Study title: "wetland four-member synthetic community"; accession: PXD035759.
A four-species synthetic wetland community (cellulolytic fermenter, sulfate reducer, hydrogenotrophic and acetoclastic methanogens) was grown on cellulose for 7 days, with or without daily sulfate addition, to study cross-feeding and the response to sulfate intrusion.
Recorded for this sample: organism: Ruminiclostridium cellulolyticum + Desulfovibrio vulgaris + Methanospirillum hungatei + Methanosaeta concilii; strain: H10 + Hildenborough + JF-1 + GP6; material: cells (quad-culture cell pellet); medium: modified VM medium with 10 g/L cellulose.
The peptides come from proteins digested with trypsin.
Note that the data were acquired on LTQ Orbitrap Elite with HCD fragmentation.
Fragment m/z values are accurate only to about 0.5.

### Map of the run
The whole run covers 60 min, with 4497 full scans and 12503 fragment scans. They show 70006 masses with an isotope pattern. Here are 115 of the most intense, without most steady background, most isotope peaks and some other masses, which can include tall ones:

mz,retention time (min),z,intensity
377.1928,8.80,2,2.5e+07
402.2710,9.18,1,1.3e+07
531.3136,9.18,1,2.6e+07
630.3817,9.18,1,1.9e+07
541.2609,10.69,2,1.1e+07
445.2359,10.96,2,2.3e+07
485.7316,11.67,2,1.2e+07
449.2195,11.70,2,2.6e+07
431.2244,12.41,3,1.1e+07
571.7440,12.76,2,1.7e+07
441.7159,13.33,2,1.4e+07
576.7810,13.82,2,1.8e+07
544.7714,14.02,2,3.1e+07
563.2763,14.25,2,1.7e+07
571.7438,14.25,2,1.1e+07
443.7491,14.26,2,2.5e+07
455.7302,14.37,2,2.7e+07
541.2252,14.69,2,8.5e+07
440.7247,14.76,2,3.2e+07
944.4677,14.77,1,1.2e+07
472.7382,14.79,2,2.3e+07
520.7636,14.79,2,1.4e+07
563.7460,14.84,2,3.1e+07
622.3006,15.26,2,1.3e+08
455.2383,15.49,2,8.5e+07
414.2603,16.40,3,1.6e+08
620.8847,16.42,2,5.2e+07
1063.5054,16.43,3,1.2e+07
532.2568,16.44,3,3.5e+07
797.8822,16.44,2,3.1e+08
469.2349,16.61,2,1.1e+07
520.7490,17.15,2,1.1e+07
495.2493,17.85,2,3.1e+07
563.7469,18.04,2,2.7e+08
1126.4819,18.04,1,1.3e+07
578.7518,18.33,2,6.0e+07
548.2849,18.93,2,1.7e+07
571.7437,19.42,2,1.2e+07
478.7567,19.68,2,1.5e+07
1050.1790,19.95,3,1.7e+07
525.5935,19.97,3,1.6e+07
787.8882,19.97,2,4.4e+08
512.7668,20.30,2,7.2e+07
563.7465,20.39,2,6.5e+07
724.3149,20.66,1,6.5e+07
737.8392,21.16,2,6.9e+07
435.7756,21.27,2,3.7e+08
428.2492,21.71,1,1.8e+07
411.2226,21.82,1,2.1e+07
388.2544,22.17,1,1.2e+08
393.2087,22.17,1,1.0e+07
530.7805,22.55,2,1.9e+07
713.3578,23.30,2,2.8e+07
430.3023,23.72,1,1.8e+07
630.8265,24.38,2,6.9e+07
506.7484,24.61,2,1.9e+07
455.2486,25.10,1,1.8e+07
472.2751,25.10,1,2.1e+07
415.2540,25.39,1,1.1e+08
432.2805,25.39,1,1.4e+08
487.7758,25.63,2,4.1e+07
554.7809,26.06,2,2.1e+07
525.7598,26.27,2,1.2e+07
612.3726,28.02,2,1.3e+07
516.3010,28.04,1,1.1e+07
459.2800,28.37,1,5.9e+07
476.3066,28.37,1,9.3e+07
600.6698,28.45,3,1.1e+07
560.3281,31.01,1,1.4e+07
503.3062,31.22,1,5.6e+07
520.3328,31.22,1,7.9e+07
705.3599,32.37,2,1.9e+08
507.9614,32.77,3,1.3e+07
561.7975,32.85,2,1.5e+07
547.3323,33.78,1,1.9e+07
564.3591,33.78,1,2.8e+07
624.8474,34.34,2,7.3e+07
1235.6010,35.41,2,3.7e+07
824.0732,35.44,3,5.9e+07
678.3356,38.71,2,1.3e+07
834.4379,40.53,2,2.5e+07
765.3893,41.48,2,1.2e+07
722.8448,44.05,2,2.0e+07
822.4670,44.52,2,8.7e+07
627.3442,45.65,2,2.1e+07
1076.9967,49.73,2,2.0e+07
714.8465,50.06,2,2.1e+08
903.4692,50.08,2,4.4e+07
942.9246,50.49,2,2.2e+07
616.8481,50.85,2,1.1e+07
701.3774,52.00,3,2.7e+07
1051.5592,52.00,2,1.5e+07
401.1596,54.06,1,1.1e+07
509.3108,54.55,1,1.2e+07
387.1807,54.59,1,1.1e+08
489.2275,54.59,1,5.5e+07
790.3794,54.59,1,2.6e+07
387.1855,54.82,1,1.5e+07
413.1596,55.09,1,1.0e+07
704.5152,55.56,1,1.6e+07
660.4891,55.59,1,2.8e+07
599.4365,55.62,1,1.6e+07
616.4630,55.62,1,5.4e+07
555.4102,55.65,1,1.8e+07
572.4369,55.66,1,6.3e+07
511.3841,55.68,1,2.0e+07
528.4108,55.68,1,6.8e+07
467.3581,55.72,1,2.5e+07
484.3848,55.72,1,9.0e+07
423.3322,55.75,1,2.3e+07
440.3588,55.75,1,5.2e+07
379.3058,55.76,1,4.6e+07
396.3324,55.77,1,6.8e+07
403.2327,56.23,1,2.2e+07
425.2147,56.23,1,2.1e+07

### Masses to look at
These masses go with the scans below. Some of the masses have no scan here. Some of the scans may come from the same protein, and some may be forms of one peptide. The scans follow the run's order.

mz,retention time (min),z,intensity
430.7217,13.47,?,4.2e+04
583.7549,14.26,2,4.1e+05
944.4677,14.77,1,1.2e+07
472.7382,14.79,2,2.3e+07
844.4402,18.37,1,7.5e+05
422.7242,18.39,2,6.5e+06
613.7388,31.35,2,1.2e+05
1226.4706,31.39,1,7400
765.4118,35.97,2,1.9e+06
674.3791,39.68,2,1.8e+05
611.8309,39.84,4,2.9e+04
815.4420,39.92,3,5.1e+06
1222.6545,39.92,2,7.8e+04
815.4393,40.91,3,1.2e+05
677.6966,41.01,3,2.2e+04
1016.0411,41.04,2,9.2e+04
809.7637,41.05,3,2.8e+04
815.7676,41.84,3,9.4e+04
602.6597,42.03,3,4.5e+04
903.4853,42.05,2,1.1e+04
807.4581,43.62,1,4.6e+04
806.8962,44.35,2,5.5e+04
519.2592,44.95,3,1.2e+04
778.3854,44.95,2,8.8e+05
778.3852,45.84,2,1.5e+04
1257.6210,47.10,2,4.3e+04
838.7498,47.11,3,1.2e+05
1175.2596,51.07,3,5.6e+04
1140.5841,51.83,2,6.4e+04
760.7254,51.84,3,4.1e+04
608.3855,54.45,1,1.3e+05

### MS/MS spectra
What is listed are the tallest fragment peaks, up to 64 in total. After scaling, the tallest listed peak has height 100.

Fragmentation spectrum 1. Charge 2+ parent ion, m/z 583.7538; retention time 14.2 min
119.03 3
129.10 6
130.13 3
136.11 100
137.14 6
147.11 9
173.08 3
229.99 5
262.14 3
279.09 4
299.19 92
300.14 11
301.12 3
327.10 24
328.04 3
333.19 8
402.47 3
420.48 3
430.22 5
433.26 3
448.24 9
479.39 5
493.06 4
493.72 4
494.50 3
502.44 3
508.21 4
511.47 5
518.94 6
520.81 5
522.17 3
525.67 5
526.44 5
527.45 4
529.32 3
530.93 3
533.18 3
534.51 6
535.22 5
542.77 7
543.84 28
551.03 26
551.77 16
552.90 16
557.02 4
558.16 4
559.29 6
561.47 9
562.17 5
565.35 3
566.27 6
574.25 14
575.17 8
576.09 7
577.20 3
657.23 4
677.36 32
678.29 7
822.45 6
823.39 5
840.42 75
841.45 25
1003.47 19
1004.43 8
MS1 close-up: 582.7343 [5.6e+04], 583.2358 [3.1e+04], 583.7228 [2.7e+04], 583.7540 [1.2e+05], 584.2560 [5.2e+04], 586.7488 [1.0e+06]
Marked peaks:
y1+ +K: 147.11
y2+ +D: 262.14
y3+ +A: 333.19
y4+ +D: 448.24
y6+ +TQ: 677.36
y7+ +Y: 840.42
y8+ +Y: 1003.47
b2+ +YY: 327.10
y1-H2O+: 129.10
y4-H2O+: 430.22
y5-NH3+: 559.29
y7-H2O+: 822.45
a2+: 299.19
y6+ M+1: 678.29
y7+ M+1: 841.45
y8+ M+1: 1004.43
Call: YYYTQDADK (secure)
Protein: Cellulosome anchoring protein cohesin region (Ccel_0728, B8I7V0)

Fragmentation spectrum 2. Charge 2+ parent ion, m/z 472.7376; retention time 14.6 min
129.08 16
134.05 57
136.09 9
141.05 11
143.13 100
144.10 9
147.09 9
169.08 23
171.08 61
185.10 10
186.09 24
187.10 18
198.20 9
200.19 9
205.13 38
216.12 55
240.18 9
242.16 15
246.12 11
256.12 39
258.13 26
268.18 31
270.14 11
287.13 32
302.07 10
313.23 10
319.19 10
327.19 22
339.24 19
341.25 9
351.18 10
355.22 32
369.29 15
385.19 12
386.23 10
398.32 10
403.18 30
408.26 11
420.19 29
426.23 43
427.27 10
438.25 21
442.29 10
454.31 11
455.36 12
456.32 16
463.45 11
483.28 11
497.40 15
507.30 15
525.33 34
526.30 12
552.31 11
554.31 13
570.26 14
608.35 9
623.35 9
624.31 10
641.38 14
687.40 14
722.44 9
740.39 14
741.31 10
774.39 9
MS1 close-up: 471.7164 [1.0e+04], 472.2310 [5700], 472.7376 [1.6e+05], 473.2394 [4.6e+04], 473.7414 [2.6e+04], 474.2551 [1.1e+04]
Marked peaks:
y1+ +D: 134.05
y2+ +A: 205.13
y3+ +N: 319.19
y4+ +T: 420.19
y7+ +PAV: 687.40
y8+ +S: 774.39
b2+ +AV: 171.08
b3+ +S: 258.13
b4+ +P: 355.22
b5+ +A: 426.23
b6+ +V: 525.33
b8+ +TN: 740.39
y3-NH3+: 302.07
y4-NH3+: 403.18
b3-H2O+: 240.18
b5-H2O+: 408.26
b6-H2O+: 507.30
b7-H2O+: 608.35
b8-H2O+: 722.44
a2+: 143.13
a4+: 327.19
b5+ M+1: 427.27
b6+ M+1: 526.30
Call: AVSPAVTNAD (secure)
Protein: Cellulosome anchoring protein cohesin region (Ccel_0728, B8I7V0)

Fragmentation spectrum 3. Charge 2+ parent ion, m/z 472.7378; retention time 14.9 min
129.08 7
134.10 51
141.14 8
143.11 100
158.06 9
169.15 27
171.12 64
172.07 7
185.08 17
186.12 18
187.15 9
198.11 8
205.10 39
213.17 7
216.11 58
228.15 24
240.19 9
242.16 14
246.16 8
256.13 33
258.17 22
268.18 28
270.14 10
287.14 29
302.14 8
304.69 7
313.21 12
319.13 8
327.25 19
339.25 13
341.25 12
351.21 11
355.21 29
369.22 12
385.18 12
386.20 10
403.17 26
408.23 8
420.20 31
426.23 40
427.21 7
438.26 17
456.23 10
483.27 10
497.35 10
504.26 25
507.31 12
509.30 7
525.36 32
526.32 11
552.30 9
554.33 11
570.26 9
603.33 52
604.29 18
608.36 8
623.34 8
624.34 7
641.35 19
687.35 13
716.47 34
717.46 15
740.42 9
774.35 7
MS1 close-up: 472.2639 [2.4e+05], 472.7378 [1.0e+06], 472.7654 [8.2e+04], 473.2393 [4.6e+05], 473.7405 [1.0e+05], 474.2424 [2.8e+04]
Same precursor as scan 2 and at about the same time. The peaks in common include that scan's b6+, b8+, y1+, y2+, y3+, y4+, y7+ and y8+.
Marked peaks:
y1+ +D: 134.10
y2+ +A: 205.10
y3+ +N: 319.13
y4+ +T: 420.20
y7+ +PAV: 687.35
y8+ +S: 774.35
b2+ +AV: 171.12
b3+ +S: 258.17
b4+ +P: 355.21
b5+ +A: 426.23
b6+ +V: 525.36
b8+ +TN: 740.42
y3-NH3+: 302.14
y4-NH3+: 403.17
b3-H2O+: 240.19
b5-H2O+: 408.23
b6-H2O+: 507.31
b7-H2O+: 608.36
a2+: 143.11
a4+: 327.25
a6+: 497.35
b5+ M+1: 427.21
b6+ M+1: 526.32
Call: AVSPAVTNAD (secure)
Protein: Cellulosome anchoring protein cohesin region (Ccel_0728, B8I7V0)

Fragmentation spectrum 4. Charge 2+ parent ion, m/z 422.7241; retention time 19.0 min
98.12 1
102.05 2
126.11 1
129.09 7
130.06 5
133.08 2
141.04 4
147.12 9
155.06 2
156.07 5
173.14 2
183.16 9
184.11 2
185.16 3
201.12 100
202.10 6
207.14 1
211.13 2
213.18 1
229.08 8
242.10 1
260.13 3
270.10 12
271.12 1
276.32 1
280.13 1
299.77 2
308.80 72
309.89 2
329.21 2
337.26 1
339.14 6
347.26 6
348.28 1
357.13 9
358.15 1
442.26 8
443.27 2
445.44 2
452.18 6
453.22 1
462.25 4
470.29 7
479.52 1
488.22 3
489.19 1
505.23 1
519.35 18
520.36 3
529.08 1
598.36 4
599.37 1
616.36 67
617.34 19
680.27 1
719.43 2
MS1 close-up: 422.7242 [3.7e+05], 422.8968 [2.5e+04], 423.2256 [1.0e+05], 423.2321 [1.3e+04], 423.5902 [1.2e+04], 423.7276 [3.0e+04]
Marked peaks:
y1+ +K: 147.12
y3+ +SL: 347.26
y4+ +D: 462.25
y5+ +G: 519.35
y6+ +P: 616.36
y6++: 308.80
b2+ +DI: 229.08
y1-H2O+: 129.09
y6-H2O+: 598.36
b2-H2O+: 211.13
a2+: 201.12
a5+: 470.29
y5+ M+1: 520.36
y6+ M+1: 617.34
Call: DIPGDSLK (secure)
Protein: Cellulosome anchoring protein cohesin region (Ccel_0728, B8I7V0)

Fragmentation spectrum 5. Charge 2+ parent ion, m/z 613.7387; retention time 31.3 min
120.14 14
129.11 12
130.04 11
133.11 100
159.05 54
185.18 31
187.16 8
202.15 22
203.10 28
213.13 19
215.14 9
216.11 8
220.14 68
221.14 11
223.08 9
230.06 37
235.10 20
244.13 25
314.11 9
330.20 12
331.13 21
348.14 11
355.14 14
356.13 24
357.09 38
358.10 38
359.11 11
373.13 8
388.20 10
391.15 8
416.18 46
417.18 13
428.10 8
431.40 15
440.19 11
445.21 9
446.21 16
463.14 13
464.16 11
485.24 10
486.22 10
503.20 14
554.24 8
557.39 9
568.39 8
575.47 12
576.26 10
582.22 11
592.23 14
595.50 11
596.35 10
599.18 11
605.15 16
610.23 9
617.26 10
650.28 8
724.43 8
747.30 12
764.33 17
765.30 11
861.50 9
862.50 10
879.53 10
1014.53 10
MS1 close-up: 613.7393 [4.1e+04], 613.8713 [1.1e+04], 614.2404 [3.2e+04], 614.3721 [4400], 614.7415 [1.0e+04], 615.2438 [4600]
Marked peaks:
y1+ +N: 133.11
y2+ +S: 220.14
y3+ +Q: 348.14
y4+ +D: 463.14
y5+ +F: 610.23
y6+ +N: 724.43
b2+ +ND: 230.06
b3+ +W: 416.18
b4+ +S: 503.20
b5+ +N: 617.26
b6+ +F: 764.33
y2-NH3+: 203.10
y3-H2O+: 330.20
y3-NH3+: 331.13
y4-H2O+: 445.21
y4-NH3+: 446.21
y5-H2O+: 592.23
b2-NH3+: 213.13
b4-H2O+: 485.24
b5-H2O+: 599.18
b6-NH3+: 747.30
a3+: 388.20
a2+ or y2-H2O+: 202.15
imm. F: 120.14
imm. W: 159.05
b3+ M+1: 417.18
Call: NDWSNFDQSN (secure)
Protein: Cellulosome anchoring protein cohesin region (Ccel_0728, B8I7V0)

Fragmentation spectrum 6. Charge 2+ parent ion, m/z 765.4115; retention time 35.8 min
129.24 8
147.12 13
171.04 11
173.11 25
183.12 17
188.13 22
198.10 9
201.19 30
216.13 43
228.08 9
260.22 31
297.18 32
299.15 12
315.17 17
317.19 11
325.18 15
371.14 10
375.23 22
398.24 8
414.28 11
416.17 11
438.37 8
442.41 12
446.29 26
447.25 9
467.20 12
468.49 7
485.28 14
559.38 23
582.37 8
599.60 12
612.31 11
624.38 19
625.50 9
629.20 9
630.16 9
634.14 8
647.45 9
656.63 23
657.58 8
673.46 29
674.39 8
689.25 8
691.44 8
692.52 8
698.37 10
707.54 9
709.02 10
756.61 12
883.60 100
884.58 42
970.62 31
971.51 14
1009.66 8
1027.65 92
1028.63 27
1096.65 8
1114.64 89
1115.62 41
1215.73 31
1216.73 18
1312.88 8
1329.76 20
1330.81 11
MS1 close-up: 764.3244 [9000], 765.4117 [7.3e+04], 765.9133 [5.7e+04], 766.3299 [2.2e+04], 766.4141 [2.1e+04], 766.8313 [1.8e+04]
Marked peaks:
y1+ +K: 147.12
y2+ +L: 260.22
y3+ +D: 375.23
y4+ +A: 446.29
y5+ +L: 559.38
y6+ +N: 673.46
y8+ +PI: 883.60
y8++: 442.41
y9+ +S: 970.62
y10+ +G: 1027.65
y11+ +S: 1114.64
y12+ +T: 1215.73
y13+ +N: 1329.76
b2+ +VT: 201.19
b3+ +N: 315.17
b4+ +T: 416.17
b7+ +SGS: 647.45
y1-H2O+: 129.24
y10-H2O+: 1009.66
y11-H2O+: 1096.65
y13-NH3+: 1312.88
b2-H2O+: 183.12
b3-H2O+: 297.18
b4-H2O+: 398.24
b5-H2O+: 485.28
a2+: 173.11
parent-H2O++: 756.61
y4+ M+1: 447.25
y6+ M+1: 674.39
y8+ M+1: 884.58
y10+ M+1: 1028.63
y11+ M+1: 1115.62
y12+ M+1: 1216.73
y13+ M+1: 1330.81
Call: VTNTSGSPINLADLK (secure)
Protein: Cellulosome anchoring protein cohesin region (Ccel_0728, B8I7V0)

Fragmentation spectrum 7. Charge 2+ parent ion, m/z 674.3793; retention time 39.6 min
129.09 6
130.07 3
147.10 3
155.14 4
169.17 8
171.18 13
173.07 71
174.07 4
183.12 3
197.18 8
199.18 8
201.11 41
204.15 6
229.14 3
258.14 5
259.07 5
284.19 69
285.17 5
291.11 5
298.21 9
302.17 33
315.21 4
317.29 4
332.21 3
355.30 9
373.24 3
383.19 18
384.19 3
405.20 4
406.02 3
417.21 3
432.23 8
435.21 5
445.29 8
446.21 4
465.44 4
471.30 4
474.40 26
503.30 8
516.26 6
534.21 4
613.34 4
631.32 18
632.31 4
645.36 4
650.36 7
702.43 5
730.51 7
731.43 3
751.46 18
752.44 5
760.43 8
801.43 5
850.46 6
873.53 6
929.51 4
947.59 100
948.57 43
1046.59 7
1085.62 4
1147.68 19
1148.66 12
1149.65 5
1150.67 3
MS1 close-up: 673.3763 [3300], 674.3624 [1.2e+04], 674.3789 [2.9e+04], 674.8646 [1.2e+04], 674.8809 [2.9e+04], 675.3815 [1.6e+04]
Marked peaks:
y1+ +K: 147.10
y3+ +VA: 317.29
y4+ +D: 432.23
y5+ +A: 503.30
y6+ +F: 650.36
y7+ +T: 751.46
y8+ +V: 850.46
y9+ +P: 947.59
y9++: 474.40
y10+ +V: 1046.59
y11+ +T: 1147.68
b2+ +TV: 201.11
b3+ +T: 302.17
y1-H2O+: 129.09
y9-H2O+: 929.51
b2-H2O+: 183.12
b3-H2O+: 284.19
b4-H2O+: 383.19
a2+: 173.07
a4+: 373.24
y7+ M+1: 752.44
y9+ M+1: 948.57
y11+ M+1: 1148.66
Call: TVTVPVTFADVAK (secure)
Protein: Cellulosome anchoring protein cohesin region (Ccel_0728, B8I7V0)

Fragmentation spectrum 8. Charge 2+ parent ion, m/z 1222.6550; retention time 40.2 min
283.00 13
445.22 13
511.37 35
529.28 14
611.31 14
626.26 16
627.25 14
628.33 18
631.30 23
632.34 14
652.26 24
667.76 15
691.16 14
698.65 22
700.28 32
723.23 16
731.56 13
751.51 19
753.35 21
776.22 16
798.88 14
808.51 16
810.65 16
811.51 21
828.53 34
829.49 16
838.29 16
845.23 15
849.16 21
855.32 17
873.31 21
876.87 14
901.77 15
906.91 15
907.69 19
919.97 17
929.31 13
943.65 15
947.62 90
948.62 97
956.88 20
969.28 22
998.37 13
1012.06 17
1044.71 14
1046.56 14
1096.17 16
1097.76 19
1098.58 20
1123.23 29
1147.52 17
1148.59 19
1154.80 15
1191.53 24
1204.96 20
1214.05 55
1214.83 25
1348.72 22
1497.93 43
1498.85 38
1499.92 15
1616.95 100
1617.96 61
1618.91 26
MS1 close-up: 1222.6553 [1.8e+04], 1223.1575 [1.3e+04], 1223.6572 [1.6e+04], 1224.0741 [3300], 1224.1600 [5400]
Relative to scan 7, the neutral mass is about 1096.55 Da heavier. The peaks in common include scan 7's y7+, y9+ and y10+.
Marked peaks:
y7+: 751.51
y9+ +PV: 947.62
y10+ +V: 1046.56
y16+: 1616.95
y17++ +K: 873.31
y18++ +G: 901.77
y21++ +TAN: 1044.71
b6+: 529.28
b9+ +NGK: 828.53
b12+ +PGD: 1097.76
b16+: 1497.93
b6-H2O+: 511.37
b9-NH3+: 811.51
b8+ or b15++: 700.28
parent-H2O++: 1214.05
b9+ M+1: 829.49
b16+ M+1: 1498.85
y16+ M+1: 1617.96
Call: VTVGTANGKPGDTVTVPVTFADVAK (probable)
Protein: Cellulosome anchoring protein cohesin region (Ccel_0728, B8I7V0)

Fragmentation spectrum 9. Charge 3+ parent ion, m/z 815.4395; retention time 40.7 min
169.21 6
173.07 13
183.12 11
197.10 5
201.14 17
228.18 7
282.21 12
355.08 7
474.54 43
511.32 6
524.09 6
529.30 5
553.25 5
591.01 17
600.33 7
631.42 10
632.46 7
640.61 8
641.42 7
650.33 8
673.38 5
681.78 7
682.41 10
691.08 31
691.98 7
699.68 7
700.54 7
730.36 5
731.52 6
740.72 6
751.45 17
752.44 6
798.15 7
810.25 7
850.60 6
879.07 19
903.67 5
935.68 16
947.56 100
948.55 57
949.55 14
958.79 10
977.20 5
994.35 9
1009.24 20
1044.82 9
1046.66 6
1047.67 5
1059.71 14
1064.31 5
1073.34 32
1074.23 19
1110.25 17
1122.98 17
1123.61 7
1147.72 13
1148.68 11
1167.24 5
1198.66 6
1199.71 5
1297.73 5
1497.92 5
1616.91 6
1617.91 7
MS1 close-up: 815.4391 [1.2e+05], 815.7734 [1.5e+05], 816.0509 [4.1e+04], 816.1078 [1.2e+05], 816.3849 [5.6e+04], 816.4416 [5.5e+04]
Same neutral mass as scan 8, at another charge. Shared peaks include that scan's b6+, b16+, y7+, y9+, y10+, y16+ and y21++.
Marked peaks:
y6+: 650.33
y7+ +T: 751.45
y8+ +V: 850.60
y9+ +P: 947.56
y9++: 474.54
y10+ +V: 1046.66
y10++: 524.09
y11+ +T: 1147.72
y16+: 1616.91
y19++ +NGK: 958.79
y20++ +A: 994.35
y21++ +T: 1044.82
y22++ +G: 1073.34
y23++ +V: 1122.98
b2+ +VT: 201.14
b6+: 529.30
b8+ +NG: 700.54
b13+: 1198.66
b14+ +V: 1297.73
b16+ +TV: 1497.92
b17++ +P: 798.15
b2-H2O+: 183.12
b3-H2O+: 282.21
b6-H2O+: 511.32
b8-H2O+: 682.41
b13-H2O++: 591.01
b14-H2O++: 640.61
a2+: 173.07
b15-H2O++ or y21-H2O+++: 691.08
y7+ M+1: 752.44
y9+ M+1: 948.55
y11+ M+1: 1148.68
b13+ M+1: 1199.71
y16+ M+1: 1617.91
Call: VTVGTANGKPGDTVTVPVTFADVAK (secure)
Protein: Cellulosome anchoring protein cohesin region (Ccel_0728, B8I7V0)

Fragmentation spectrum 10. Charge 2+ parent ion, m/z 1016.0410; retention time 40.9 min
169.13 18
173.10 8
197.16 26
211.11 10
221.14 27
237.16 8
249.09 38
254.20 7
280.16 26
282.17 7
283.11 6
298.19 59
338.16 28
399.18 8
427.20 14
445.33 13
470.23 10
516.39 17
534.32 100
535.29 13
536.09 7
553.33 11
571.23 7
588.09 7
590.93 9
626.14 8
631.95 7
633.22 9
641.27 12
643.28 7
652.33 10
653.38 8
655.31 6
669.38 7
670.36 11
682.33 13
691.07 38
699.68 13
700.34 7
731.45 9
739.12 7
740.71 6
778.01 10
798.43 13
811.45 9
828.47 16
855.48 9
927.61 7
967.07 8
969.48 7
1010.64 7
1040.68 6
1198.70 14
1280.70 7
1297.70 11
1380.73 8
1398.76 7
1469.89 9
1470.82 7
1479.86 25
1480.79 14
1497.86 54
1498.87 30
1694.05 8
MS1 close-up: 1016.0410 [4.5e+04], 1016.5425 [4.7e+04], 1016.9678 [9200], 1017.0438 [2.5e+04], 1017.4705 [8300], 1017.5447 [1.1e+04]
Against scan 8, this peptide measures about 413.23 Da lighter. Shared peaks include scan 8's b9+ and b16+. Moved by the same mass: that scan's y7+ to 338.16 (y3+ here), y9+ to 534.32 (y5+ here), y10+ to 633.22 (y6+ here).
Marked peaks:
y2+ +FA: 237.16
y3+ +T: 338.16
y5+ +PV: 534.32
y6+ +V: 633.22
b7+: 643.28
b8+ +G: 700.34
b9+ +K: 828.47
b13+: 1198.70
b14+ +V: 1297.70
b15+ +T: 1398.76
b16+ +V: 1497.86
b18+ +PV: 1694.05
b3-H2O+: 282.17
b8-H2O+: 682.33
b9-NH3+: 811.45
b14-NH3+: 1280.70
b15-H2O+: 1380.73
b15-H2O++: 691.07
b16-H2O+: 1479.86
a2+: 173.10
y5+ M+1: 535.29
b16+ M+1: 1498.87
Call: VTVGTANGKPGDTVTVPVTFA (probable)
Protein: Cellulosome anchoring protein cohesin region (Ccel_0728, B8I7V0)

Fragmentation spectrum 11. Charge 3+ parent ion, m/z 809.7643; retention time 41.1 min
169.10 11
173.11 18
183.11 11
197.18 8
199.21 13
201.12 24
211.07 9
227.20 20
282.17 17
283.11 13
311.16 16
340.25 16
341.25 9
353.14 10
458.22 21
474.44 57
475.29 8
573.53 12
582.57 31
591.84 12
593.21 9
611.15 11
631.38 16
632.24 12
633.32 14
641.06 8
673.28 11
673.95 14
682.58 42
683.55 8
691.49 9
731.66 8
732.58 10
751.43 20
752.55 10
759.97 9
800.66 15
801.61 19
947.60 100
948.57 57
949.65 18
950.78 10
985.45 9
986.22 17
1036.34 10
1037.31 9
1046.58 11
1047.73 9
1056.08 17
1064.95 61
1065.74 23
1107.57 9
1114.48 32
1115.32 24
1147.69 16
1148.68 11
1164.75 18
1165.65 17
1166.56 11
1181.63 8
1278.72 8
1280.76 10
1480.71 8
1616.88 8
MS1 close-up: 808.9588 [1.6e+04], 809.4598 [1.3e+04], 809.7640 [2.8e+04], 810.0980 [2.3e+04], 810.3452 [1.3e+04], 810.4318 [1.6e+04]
Compared with scan 8, this peptide measures about 17.02 Da lighter. The peaks in common include scan 8's y7+, y9+, y10+ and y16+. Moved by the same mass, divided by the ion's charge: scan 8's b16+ to 1480.71, y21++ to 1036.34.
Marked peaks:
y7+: 751.43
y9+ +PV: 947.60
y9++: 474.44
y10+ +V: 1046.58
y11+ +T: 1147.69
y16+: 1616.88
y20++: 985.45
y21++ +T: 1036.34
y22++ +G: 1064.95
y23++ +V: 1114.48
y24++ +T: 1164.75
b2+ +VT: 201.12
b5+ +VGT: 458.22
b13+: 1181.63
b14+ +V: 1280.76
b14++: 641.06
b15++ +T: 691.49
b16+ +V: 1480.71
y6-NH3+: 633.32
b2-H2O+: 183.11
b3-H2O+: 282.17
b15-H2O++: 682.58
a2+: 173.11
y17+++ or b13-H2O++: 582.57
y7+ M+1: 752.55
y9+ M+1: 948.57
y10+ M+1: 1047.73
y11+ M+1: 1148.68
Call: VTVGTAN[-17.0265]GKPGDTVTVPVTFADVAK (favoured)
Protein: Cellulosome anchoring protein cohesin region (Ccel_0728, B8I7V0), if the peptide is right

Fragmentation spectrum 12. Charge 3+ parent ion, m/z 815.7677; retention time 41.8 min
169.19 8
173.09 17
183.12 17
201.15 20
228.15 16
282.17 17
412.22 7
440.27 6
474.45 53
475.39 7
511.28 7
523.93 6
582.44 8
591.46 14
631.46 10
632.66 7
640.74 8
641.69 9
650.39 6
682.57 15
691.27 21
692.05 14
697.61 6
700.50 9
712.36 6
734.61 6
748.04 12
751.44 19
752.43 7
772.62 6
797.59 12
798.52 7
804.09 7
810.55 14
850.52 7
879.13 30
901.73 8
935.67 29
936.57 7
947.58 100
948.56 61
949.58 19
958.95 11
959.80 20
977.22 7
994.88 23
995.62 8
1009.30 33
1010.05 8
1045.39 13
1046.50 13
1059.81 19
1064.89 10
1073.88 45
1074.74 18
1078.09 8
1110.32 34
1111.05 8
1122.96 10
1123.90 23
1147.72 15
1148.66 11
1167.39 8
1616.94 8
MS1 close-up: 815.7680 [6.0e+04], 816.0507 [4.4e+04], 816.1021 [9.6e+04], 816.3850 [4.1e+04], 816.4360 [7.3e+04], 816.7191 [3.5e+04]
Against scan 9, the neutral mass is about 0.98 Da heavier. Recurring here: scan 9's y8+, y9+, y9++, y10++, y11+, y16+, y19++ and y23++.
Marked peaks:
y6+: 650.39
y7+ +T: 751.44
y8+ +V: 850.52
y9+ +P: 947.58
y9++: 474.45
y10++ +V: 523.93
y11+ +T: 1147.72
y16+: 1616.94
y17+++ +K: 582.44
y18++ +G: 901.73
y19++ +N[+0.9840]: 958.95
y20++ +A: 994.88
y21++ +T: 1045.39
y22++ +G: 1073.88
y23++ +V: 1122.96
b2+ +VT: 201.15
b15++: 700.50
b2-H2O+: 183.12
b3-H2O+: 282.17
b5-H2O+: 440.27
b6-H2O+: 511.28
b13-H2O++: 591.46
a2+: 173.09
y21-H2O+++ or b15-H2O++: 691.27
b22++ or y22-H2O++: 1064.89
y7+ M+1: 752.43
y9+ M+1: 948.56
y11+ M+1: 1148.66
Call: VTVGTAN[+0.9840]GKPGDTVTVPVTFADVAK (probable)
Protein: Cellulosome anchoring protein cohesin region (Ccel_0728, B8I7V0)

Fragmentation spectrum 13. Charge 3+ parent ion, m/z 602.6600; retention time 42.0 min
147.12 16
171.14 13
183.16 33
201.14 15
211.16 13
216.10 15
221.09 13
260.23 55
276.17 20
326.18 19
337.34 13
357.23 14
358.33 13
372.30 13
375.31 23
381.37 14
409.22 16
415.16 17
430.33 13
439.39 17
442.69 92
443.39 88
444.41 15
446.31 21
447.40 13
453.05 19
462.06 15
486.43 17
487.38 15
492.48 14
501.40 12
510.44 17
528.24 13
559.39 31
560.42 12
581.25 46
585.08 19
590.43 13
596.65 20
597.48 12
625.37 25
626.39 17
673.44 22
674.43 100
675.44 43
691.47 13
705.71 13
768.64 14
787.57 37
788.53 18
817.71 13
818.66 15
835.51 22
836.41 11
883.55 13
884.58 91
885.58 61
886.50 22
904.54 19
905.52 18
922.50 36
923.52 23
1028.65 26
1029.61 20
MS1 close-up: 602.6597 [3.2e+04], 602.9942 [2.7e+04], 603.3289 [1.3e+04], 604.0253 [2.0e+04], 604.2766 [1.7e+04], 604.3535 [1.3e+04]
Relative to scan 6, the neutral mass is about 276.15 Da heavier. Shared peaks include that scan's y1+, y2+, y4+, y5+ and y8++.
Marked peaks:
y1+ +K: 147.12
y2+ +L: 260.23
y4+ +AD: 446.31
y5+ +L: 559.39
y6+ +N[+0.9840]: 674.43
y7+ +I: 787.57
y8+ +P: 884.58
y8++: 442.69
y9++ +S: 486.43
y10+ +G: 1028.65
b2+ +FK: 276.17
b5+ +VTN: 590.43
b6+ +T: 691.47
b8+ +SG: 835.51
b9+ +S: 922.50
b9++: 462.06
b10++ +P: 510.44
b6-H2O+: 673.44
b8-H2O++: 409.22
b9-H2O+: 904.54
b10-H2O++: 501.40
y3-H2O+ or b3-H2O+: 357.23
y3+ or b3+: 375.31
y5+ M+1: 560.42
y6+ M+1: 675.44
y7+ M+1: 788.53
b8+ M+1: 836.41
y8+ M+1: 885.58
b9+ M+1: 923.52
y10+ M+1: 1029.61
Call: FKVTNTSGSPIN[+0.9840]LADLK (probable)
Protein: Cellulosome anchoring protein cohesin region (Ccel_0728, B8I7V0)

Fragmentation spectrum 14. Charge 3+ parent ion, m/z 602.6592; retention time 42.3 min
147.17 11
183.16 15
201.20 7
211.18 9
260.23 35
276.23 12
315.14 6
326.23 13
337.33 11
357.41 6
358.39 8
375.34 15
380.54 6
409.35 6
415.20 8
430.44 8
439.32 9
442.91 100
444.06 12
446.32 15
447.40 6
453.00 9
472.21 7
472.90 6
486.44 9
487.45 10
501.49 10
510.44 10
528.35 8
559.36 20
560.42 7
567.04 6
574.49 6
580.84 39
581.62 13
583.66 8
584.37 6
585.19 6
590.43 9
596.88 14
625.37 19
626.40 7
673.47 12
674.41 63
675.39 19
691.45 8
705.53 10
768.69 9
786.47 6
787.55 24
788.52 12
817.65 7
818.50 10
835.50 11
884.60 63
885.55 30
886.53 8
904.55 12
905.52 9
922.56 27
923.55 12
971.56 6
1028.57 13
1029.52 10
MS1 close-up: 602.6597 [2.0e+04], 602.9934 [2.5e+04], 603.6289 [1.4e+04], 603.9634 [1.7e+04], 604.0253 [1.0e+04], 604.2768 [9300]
The same precursor as scan 13 and at about the same time. Recurring here: that scan's y4+, y5+, y6+, y7+, y8+, y8++, y9++ and y10+.
Marked peaks:
y1+ +K: 147.17
y2+ +L: 260.23
y4+ +AD: 446.32
y5+ +L: 559.36
y6+ +N[+0.9840]: 674.41
y7+ +I: 787.55
y8+ +P: 884.60
y8++: 442.91
y9+ +S: 971.56
y9++: 486.44
y10+ +G: 1028.57
b2+ +FK: 276.23
b5+ +VTN: 590.43
b6+ +T: 691.45
b8+ +SG: 835.50
b9+ +S: 922.56
b10++ +P: 510.44
b11++ +I: 567.04
b6-H2O+: 673.47
b8-NH3+: 818.50
b8-H2O++: 409.35
b9-H2O+: 904.55
b9-H2O++: 453.00
b10-H2O++: 501.49
b3+ or y3+: 375.34
parent-H2O+++: 596.88
y4+ M+1: 447.40
y5+ M+1: 560.42
y6+ M+1: 675.39
y7+ M+1: 788.52
y8+ M+1: 885.55
b9+ M+1: 923.55
y10+ M+1: 1029.52
Call: FKVTNTSGSPIN[+0.9840]LADLK (probable)
Protein: Cellulosome anchoring protein cohesin region (Ccel_0728, B8I7V0)

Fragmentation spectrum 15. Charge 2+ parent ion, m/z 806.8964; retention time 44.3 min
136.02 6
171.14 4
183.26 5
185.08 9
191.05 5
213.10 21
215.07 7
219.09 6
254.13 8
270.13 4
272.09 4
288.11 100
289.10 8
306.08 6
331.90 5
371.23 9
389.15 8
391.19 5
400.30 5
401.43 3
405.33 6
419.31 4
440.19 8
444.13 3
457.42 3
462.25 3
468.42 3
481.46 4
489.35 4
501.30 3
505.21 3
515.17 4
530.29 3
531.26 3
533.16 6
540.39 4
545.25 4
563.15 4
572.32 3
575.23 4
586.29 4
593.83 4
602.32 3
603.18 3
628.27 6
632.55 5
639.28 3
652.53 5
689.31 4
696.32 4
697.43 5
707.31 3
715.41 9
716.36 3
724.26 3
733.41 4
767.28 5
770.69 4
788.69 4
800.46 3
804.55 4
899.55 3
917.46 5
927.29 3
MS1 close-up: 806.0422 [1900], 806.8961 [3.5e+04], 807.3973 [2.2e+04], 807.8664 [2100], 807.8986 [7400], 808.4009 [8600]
Marked peaks:
y2+ +DG: 191.05
y3+ +P: 288.11
y4+ +T: 389.15
y6+ +GS: 533.16
y7+ +Y: 696.32
y8+ +A: 767.28
b3+ +ISA: 272.09
b4+ +F: 419.31
b6+ +VG: 575.23
b8+ +GT: 733.41
b10+ +LA: 917.46
y3-H2O+: 270.13
y4-H2O+: 371.23
y6-H2O+: 515.17
b3-H2O+: 254.13
b8-H2O+: 715.41
b10-H2O+: 899.55
a4+: 391.19
imm. Y: 136.02
b8-H2O+ M+1: 716.36
Call: ISAFVGGTLAYGSTPDG (secure)
Protein: Cellulosome anchoring protein cohesin region (Ccel_0728, B8I7V0)

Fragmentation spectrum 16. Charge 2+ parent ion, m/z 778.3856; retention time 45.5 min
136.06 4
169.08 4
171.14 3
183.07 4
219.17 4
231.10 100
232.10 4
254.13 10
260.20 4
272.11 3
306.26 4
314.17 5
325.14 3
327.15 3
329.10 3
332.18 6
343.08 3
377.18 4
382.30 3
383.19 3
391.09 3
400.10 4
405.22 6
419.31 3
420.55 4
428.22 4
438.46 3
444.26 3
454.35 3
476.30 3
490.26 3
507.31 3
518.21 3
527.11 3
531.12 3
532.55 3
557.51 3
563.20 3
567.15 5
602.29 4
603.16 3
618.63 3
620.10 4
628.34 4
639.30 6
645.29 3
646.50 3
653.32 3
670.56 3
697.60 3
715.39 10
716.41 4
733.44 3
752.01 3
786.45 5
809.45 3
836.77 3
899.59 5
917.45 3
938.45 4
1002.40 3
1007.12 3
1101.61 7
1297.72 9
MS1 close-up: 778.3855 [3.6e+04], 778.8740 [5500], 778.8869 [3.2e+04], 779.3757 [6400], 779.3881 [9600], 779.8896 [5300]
Against scan 15, this peptide measures about 57.02 Da lighter. Recurring here: scan 15's b3+, b8+ and b10+. Shifted by that mass: that scan's b6+ to 518.21 (b5+ here), y3+ to 231.10 (y2+ here), y4+ to 332.18 (y3+ here), y6+ to 476.30 (y5+ here), y7+ to 639.30 (y6+ here).
Marked peaks:
y2+ +PD: 231.10
y3+ +T: 332.18
y5+ +GS: 476.30
y6+ +Y: 639.30
b3+ +ISA: 272.11
b5+ +FV: 518.21
b8+ +GGT: 733.44
b10+ +LA: 917.45
y3-H2O+: 314.17
b2-H2O+: 183.07
b3-H2O+: 254.13
b8-H2O+: 715.39
b10-H2O+: 899.59
a5+: 490.26
a14+: 1297.72
imm. Y: 136.06
b8-H2O+ M+1: 716.41
Call: ISAFVGGTLAYGSTPD (secure)
Protein: Cellulosome anchoring protein cohesin region (Ccel_0728, B8I7V0)

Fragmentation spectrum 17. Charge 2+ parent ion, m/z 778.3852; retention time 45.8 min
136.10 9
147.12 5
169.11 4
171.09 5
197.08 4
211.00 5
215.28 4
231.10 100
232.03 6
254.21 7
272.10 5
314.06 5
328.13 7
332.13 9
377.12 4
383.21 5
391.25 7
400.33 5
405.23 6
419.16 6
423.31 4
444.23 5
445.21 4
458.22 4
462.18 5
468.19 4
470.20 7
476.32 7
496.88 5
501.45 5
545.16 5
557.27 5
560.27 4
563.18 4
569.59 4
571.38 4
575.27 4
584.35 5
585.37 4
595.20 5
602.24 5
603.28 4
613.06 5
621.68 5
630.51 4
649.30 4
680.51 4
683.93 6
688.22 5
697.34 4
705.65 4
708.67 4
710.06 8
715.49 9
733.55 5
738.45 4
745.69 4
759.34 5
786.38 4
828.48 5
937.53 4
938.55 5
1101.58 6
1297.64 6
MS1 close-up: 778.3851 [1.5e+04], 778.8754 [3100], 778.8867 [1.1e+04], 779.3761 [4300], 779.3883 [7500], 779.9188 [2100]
The same precursor as scan 16 and at about the same time. The peaks in common include that scan's b3+, b8+, y2+, y3+ and y5+.
Marked peaks:
y2+ +PD: 231.10
y3+ +T: 332.13
y5+ +GS: 476.32
b3+ +ISA: 272.10
b6+ +FVG: 575.27
b8+ +GT: 733.55
y3-H2O+: 314.06
y5-H2O+: 458.22
b3-H2O+: 254.21
b6-H2O+: 557.27
b8-H2O+: 715.49
b9-H2O+: 828.48
a4+: 391.25
imm. Y: 136.10
Call: ISAFVGGTLAYGSTPD (secure)
Protein: Cellulosome anchoring protein cohesin region (Ccel_0728, B8I7V0)

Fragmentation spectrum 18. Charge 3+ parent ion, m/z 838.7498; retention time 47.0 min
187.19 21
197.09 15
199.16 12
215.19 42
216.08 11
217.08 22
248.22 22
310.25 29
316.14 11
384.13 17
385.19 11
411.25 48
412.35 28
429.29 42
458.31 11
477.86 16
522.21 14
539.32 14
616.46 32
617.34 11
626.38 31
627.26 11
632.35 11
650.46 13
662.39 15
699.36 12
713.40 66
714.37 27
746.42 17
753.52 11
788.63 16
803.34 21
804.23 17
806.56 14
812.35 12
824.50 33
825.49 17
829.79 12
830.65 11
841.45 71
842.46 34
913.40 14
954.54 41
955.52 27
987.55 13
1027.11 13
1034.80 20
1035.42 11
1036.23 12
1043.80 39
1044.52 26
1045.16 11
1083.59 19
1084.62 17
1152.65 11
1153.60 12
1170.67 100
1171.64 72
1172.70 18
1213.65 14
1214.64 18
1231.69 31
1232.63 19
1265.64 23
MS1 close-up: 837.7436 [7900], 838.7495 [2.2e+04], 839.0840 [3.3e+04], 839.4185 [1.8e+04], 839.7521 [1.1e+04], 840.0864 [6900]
Marked peaks:
y2+ +TK: 248.22
y3+ +Y: 411.25
y4+ +Q: 539.32
y5+ +S: 626.38
y6+ +S: 713.40
y7+ +Q: 841.45
y8+ +L: 954.54
y8++: 477.86
y9+ +E: 1083.59
y10+ +S: 1170.67
b2+ +IT: 215.19
b4+ +LT: 429.29
b8+: 812.35
b9+ +T: 913.40
b12+ +FNG: 1231.69
b12++: 616.46
y10-H2O+: 1152.65
y10-NH3+: 1153.60
y11-H2O+: 1265.64
b3-H2O+: 310.25
b12-H2O+: 1213.65
b12-NH3+: 1214.64
a2+: 187.19
y19++ or b20-H2O++: 1043.80
y5+ M+1: 627.26
y6+ M+1: 714.37
y7+ M+1: 842.46
y8+ M+1: 955.52
y9+ M+1: 1084.62
y10+ M+1: 1171.64
b12+ M+1: 1232.63
Call: ITLTPN[+0.9840]GNTFNGISELQSSQYTK (favoured) or ITLTPNGN[+0.9840]TFNGISELQSSQYTK (outside chance)
Protein: Cellulosome anchoring protein cohesin region (Ccel_0728, B8I7V0)

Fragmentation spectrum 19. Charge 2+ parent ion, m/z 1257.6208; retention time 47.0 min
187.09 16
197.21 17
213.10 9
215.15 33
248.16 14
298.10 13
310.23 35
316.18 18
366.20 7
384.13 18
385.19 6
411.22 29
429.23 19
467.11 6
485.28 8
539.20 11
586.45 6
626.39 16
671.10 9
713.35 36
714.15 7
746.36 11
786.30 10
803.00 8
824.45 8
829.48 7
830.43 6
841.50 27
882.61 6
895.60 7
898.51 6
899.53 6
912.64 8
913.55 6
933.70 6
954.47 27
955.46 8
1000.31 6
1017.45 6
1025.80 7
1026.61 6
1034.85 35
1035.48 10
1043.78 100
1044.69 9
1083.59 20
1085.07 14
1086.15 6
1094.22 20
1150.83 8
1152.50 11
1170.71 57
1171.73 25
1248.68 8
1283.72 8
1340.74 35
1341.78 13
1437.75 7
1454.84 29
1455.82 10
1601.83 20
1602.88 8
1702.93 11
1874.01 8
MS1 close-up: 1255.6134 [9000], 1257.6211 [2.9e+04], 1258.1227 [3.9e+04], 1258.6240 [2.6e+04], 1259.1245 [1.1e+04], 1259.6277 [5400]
Marked peaks:
y2+ +TK: 248.16
y4+ +QY: 539.20
y5+ +S: 626.39
y6+ +S: 713.35
y7+ +Q: 841.50
y8+ +L: 954.47
y9+ +E: 1083.59
y10+ +S: 1170.71
y11+ +I: 1283.72
y12+ +G: 1340.74
y12++: 671.10
y13+ +N: 1454.84
y14+ +F: 1601.83
y15+ +T: 1702.93
y17+ +GN: 1874.01
y19++ +PN[+0.9840]: 1043.78
y20++ +T: 1094.22
y21++ +L: 1150.83
b2+ +IT: 215.15
b4+ +LT: 429.23
b9+: 913.55
y7-NH3+: 824.45
y13-NH3+: 1437.75
y20-H2O++: 1085.07
b2-H2O+: 197.21
b3-H2O+: 310.23
b9-H2O+: 895.60
a2+: 187.09
y3+ or b4-H2O+: 411.22
parent-H2O++: 1248.68
y8+ M+1: 955.46
y10+ M+1: 1171.73
y12+ M+1: 1341.78
y13+ M+1: 1455.82
y14+ M+1: 1602.88
Call: ITLTPN[+0.9840]GNTFNGISELQSSQYTK (probable)
Protein: Cellulosome anchoring protein cohesin region (Ccel_0728, B8I7V0)

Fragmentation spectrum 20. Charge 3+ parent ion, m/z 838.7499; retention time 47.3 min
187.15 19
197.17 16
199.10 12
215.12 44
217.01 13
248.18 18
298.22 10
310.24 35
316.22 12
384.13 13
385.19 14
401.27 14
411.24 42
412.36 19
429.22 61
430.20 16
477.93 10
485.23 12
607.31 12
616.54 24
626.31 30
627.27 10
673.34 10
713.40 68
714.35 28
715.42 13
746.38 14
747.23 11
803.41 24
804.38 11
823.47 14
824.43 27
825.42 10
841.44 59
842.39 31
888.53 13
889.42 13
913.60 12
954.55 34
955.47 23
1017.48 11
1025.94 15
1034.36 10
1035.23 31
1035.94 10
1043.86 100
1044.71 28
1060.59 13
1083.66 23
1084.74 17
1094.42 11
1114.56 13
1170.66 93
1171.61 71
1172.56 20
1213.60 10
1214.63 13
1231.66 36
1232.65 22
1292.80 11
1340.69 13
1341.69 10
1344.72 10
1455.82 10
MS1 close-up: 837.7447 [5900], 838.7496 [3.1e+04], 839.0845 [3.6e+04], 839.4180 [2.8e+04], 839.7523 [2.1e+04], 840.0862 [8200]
The same neutral mass as scan 19, in a different charge state and at about the same time. Recurring here: that scan's y6+, y7+, y8+, y9+, y10+, y12+, y19++ and y20++.
Marked peaks:
y2+ +TK: 248.18
y3+ +Y: 411.24
y5+ +SQ: 626.31
y6+ +S: 713.40
y7+ +Q: 841.44
y8+ +L: 954.55
y8++: 477.93
y9+ +E: 1083.66
y10+ +S: 1170.66
y12+ +GI: 1340.69
y19++: 1043.86
y20++ +T: 1094.42
b2+ +IT: 215.12
b4+ +LT: 429.22
b9+: 913.60
b10+ +F: 1060.59
b12+ +NG: 1231.66
b12++: 616.54
b13+ +I: 1344.72
b13++: 673.34
y7-H2O+: 823.47
y7-NH3+: 824.43
b2-H2O+: 197.17
b3-H2O+: 310.24
b12-H2O+: 1213.60
b12-NH3+: 1214.63
b12-H2O++: 607.31
a2+: 187.15
a4+: 401.27
b4+ M+1: 430.20
y5+ M+1: 627.27
y6+ M+1: 714.35
y7-NH3+ M+1: 825.42
y7+ M+1: 842.39
y8+ M+1: 955.47
y9+ M+1: 1084.74
y10+ M+1: 1171.61
b12+ M+1: 1232.65
y12+ M+1: 1341.69
Call: ITLTPN[+0.9840]GNTFNGISELQSSQYTK (uncertain) or ITLTPNGNTFN[+0.9840]GISELQSSQYTK (outside chance) or ITLTPNGN[+0.9840]TFNGISELQSSQYTK (outside chance)
Protein: Cellulosome anchoring protein cohesin region (Ccel_0728, B8I7V0)

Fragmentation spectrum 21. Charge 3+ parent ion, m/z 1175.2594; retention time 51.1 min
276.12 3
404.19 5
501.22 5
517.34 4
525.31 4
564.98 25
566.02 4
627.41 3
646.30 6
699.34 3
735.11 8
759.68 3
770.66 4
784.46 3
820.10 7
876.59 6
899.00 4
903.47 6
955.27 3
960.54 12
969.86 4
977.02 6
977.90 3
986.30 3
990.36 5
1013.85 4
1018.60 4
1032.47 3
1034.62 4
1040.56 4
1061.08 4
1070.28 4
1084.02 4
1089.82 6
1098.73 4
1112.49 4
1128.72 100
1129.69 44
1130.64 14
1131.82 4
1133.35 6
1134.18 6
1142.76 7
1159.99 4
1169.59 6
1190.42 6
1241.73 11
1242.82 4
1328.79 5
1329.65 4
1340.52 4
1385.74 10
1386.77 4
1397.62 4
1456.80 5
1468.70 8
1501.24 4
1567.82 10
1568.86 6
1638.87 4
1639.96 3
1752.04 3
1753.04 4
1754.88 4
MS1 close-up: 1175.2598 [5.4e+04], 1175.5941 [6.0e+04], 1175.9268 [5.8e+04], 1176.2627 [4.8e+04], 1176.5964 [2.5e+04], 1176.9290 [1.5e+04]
Marked peaks:
y2+ +TR: 276.12
y3+ +Q: 404.19
y4+ +I: 517.34
y5+ +E: 646.30
y8+ +GSI: 903.47
y9+ +G: 960.54
y11+ +PA: 1128.72
y11++: 564.98
y12+ +L: 1241.73
y13+ +S: 1328.79
y14+ +G: 1385.74
y15+ +A: 1456.80
b6+: 525.31
b14+: 1468.70
b15+ +V: 1567.82
b15++: 784.46
b16+ +A: 1638.87
b16++: 820.10
b17+ +L: 1752.04
b17++: 876.59
b19++ +NS: 977.02
b20++ +D: 1034.62
b21++ +A: 1070.28
b22++ +G: 1098.73
y18-H2O+: 1754.88
b21-H2O++: 1061.08
y11+ M+1: 1129.69
y12+ M+1: 1242.82
y13+ M+1: 1329.65
y14+ M+1: 1386.77
b15+ M+1: 1568.86
b16+ M+1: 1639.96
b17+ M+1: 1753.04
Call: AVSPAVTNADHYLEVALNSDAGSLPAGGSIEIQTR (secure)
Protein: Cellulosome anchoring protein cohesin region (Ccel_0728, B8I7V0)

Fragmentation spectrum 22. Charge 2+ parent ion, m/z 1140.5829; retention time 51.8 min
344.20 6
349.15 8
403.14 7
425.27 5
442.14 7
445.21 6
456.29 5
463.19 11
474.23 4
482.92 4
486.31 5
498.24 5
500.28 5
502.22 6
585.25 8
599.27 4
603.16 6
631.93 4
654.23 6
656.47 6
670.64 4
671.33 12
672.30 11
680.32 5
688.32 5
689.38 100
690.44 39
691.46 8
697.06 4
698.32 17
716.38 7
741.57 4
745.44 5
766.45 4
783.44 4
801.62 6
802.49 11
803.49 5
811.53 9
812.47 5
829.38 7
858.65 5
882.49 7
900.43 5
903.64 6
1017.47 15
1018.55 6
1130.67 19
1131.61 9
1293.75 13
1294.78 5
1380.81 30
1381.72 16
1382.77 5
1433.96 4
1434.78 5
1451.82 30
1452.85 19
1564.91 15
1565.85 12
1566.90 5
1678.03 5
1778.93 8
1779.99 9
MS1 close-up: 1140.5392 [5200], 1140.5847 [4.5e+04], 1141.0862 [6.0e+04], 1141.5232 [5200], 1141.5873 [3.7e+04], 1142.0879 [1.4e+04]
Marked peaks:
y3+ +TTK: 349.15
y4+ +N: 463.19
y6+ +PE: 689.38
y7+ +L: 802.49
y8+ +T: 903.64
y9+ +N: 1017.47
y10+ +L: 1130.67
y11+ +Y: 1293.75
y12+ +S: 1380.81
y13+ +A: 1451.82
y14+ +L: 1564.91
y15+ +L: 1678.03
y16+ +T: 1778.93
b4+: 403.14
b5+ +V: 502.22
b6+ +T: 603.16
b7+ +L: 716.38
b8+ +L: 829.38
b9+ +A: 900.43
y4-H2O+: 445.21
y6-H2O+: 671.33
y13-NH3+: 1434.78
b6-H2O+: 585.25
b7-H2O+: 698.32
b8-H2O+: 811.53
b9-H2O+: 882.49
a5+: 474.23
a7+: 688.32
a8+: 801.62
y6+ M+1: 690.44
y7+ M+1: 803.49
y9+ M+1: 1018.55
y11+ M+1: 1294.78
y12+ M+1: 1381.72
y13+ M+1: 1452.85
y14+ M+1: 1565.85
y16+ M+1: 1779.99
Call: GTN[+0.9840]EVTLLASYLNTLPENTTK (probable)
Protein: Cellulosome anchoring protein cohesin region (Ccel_0728, B8I7V0)

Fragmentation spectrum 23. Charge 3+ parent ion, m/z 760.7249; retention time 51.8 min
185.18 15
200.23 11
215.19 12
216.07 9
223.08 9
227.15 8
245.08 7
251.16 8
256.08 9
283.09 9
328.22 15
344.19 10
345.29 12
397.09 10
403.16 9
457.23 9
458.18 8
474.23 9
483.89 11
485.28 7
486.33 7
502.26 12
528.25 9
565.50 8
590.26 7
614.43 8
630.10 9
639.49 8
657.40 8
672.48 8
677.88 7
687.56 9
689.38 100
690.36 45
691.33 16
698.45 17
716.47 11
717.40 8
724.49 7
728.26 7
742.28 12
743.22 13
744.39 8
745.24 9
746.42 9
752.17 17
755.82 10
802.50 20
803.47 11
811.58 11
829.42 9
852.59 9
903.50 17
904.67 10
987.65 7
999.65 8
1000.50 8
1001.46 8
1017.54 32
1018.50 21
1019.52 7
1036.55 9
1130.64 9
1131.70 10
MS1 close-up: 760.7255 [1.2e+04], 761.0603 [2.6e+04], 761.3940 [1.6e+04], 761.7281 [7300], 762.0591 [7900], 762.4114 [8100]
Same neutral mass as scan 22, at another charge and at about the same time. Shared peaks include scan 22's b5+, b7+, b8+, y6+, y7+, y8+, y9+ and y10+.
Marked peaks:
y6+: 689.38
y6++: 345.29
y7+ +L: 802.50
y8+ +T: 903.50
y9+ +N: 1017.54
y10+ +L: 1130.64
b4+: 403.16
b5+ +V: 502.26
b7+ +TL: 716.47
b8+ +L: 829.42
b10+ +AS: 987.65
b3-H2O+: 256.08
b7-H2O+: 698.45
a5+: 474.23
y6+ M+1: 690.36
y7+ M+1: 803.47
y8+ M+1: 904.67
y9+ M+1: 1018.50
Call: GTN[+0.9840]EVTLLASYLNTLPENTTK (probable)
Protein: Cellulosome anchoring protein cohesin region (Ccel_0728, B8I7V0)

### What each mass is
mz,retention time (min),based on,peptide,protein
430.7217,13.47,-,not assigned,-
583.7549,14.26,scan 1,YYYTQDADK,Cellulosome anchoring protein cohesin region (B8I7V0)
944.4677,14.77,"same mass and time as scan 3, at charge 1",AVSPAVTNAD,Cellulosome anchoring protein cohesin region (B8I7V0)
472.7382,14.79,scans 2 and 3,AVSPAVTNAD,Cellulosome anchoring protein cohesin region (B8I7V0)
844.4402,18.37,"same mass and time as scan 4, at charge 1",DIPGDSLK,Cellulosome anchoring protein cohesin region (B8I7V0)
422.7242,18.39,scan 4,DIPGDSLK,Cellulosome anchoring protein cohesin region (B8I7V0)
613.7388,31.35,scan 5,NDWSNFDQSN,Cellulosome anchoring protein cohesin region (B8I7V0)
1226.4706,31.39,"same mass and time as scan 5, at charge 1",NDWSNFDQSN,Cellulosome anchoring protein cohesin region (B8I7V0)
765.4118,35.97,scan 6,VTNTSGSPINLADLK,Cellulosome anchoring protein cohesin region (B8I7V0)
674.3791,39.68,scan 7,TVTVPVTFADVAK,Cellulosome anchoring protein cohesin region (B8I7V0)
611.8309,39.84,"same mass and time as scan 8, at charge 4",VTVGTANGKPGDTVTVPVTFADVAK,Cellulosome anchoring protein cohesin region (B8I7V0)
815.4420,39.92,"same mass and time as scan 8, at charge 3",VTVGTANGKPGDTVTVPVTFADVAK,Cellulosome anchoring protein cohesin region (B8I7V0)
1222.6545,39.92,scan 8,VTVGTANGKPGDTVTVPVTFADVAK,Cellulosome anchoring protein cohesin region (B8I7V0)
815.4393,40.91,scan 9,VTVGTANGKPGDTVTVPVTFADVAK,Cellulosome anchoring protein cohesin region (B8I7V0)
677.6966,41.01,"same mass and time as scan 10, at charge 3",VTVGTANGKPGDTVTVPVTFA,Cellulosome anchoring protein cohesin region (B8I7V0)
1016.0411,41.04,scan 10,VTVGTANGKPGDTVTVPVTFA,Cellulosome anchoring protein cohesin region (B8I7V0)
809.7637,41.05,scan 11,VTVGTAN[-17.0265]GKPGDTVTVPVTFADVAK (uncertain),"Cellulosome anchoring protein cohesin region (B8I7V0), if the peptide is right"
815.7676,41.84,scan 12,VTVGTAN[+0.9840]GKPGDTVTVPVTFADVAK,Cellulosome anchoring protein cohesin region (B8I7V0)
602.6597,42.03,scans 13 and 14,FKVTNTSGSPIN[+0.9840]LADLK,Cellulosome anchoring protein cohesin region (B8I7V0)
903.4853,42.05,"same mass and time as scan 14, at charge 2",FKVTNTSGSPIN[+0.9840]LADLK,Cellulosome anchoring protein cohesin region (B8I7V0)
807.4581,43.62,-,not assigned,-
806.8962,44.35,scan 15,ISAFVGGTLAYGSTPDG,Cellulosome anchoring protein cohesin region (B8I7V0)
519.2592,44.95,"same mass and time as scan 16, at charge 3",ISAFVGGTLAYGSTPD,Cellulosome anchoring protein cohesin region (B8I7V0)
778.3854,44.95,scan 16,ISAFVGGTLAYGSTPD,Cellulosome anchoring protein cohesin region (B8I7V0)
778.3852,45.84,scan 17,ISAFVGGTLAYGSTPD,Cellulosome anchoring protein cohesin region (B8I7V0)
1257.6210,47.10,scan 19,ITLTPN[+0.9840]GNTFNGISELQSSQYTK,Cellulosome anchoring protein cohesin region (B8I7V0)
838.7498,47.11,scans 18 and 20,ITLTPN[+0.9840]GNTFNGISELQSSQYTK (site uncertain),Cellulosome anchoring protein cohesin region (B8I7V0)
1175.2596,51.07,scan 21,AVSPAVTNADHYLEVALNSDAGSLPAGGSIEIQTR,Cellulosome anchoring protein cohesin region (B8I7V0)
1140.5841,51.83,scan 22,GTN[+0.9840]EVTLLASYLNTLPENTTK,Cellulosome anchoring protein cohesin region (B8I7V0)
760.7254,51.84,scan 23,GTN[+0.9840]EVTLLASYLNTLPENTTK,Cellulosome anchoring protein cohesin region (B8I7V0)
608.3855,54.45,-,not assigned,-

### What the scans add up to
- Scans 1, 2, 3, 4, 5, 6, 7, 8, 9, 10, 12, 13, 14, 15, 16, 17, 18, 19, 20, 21, 22 and 23: 14 peptides of Cellulosome anchoring protein cohesin region (Ccel_0728, B8I7V0). These scans cover residues 53-69, 72-80, 110-144, 148-157, 173-189, 216-259 and 282-314 of its 1546 residues. Scan 11 may belong here too.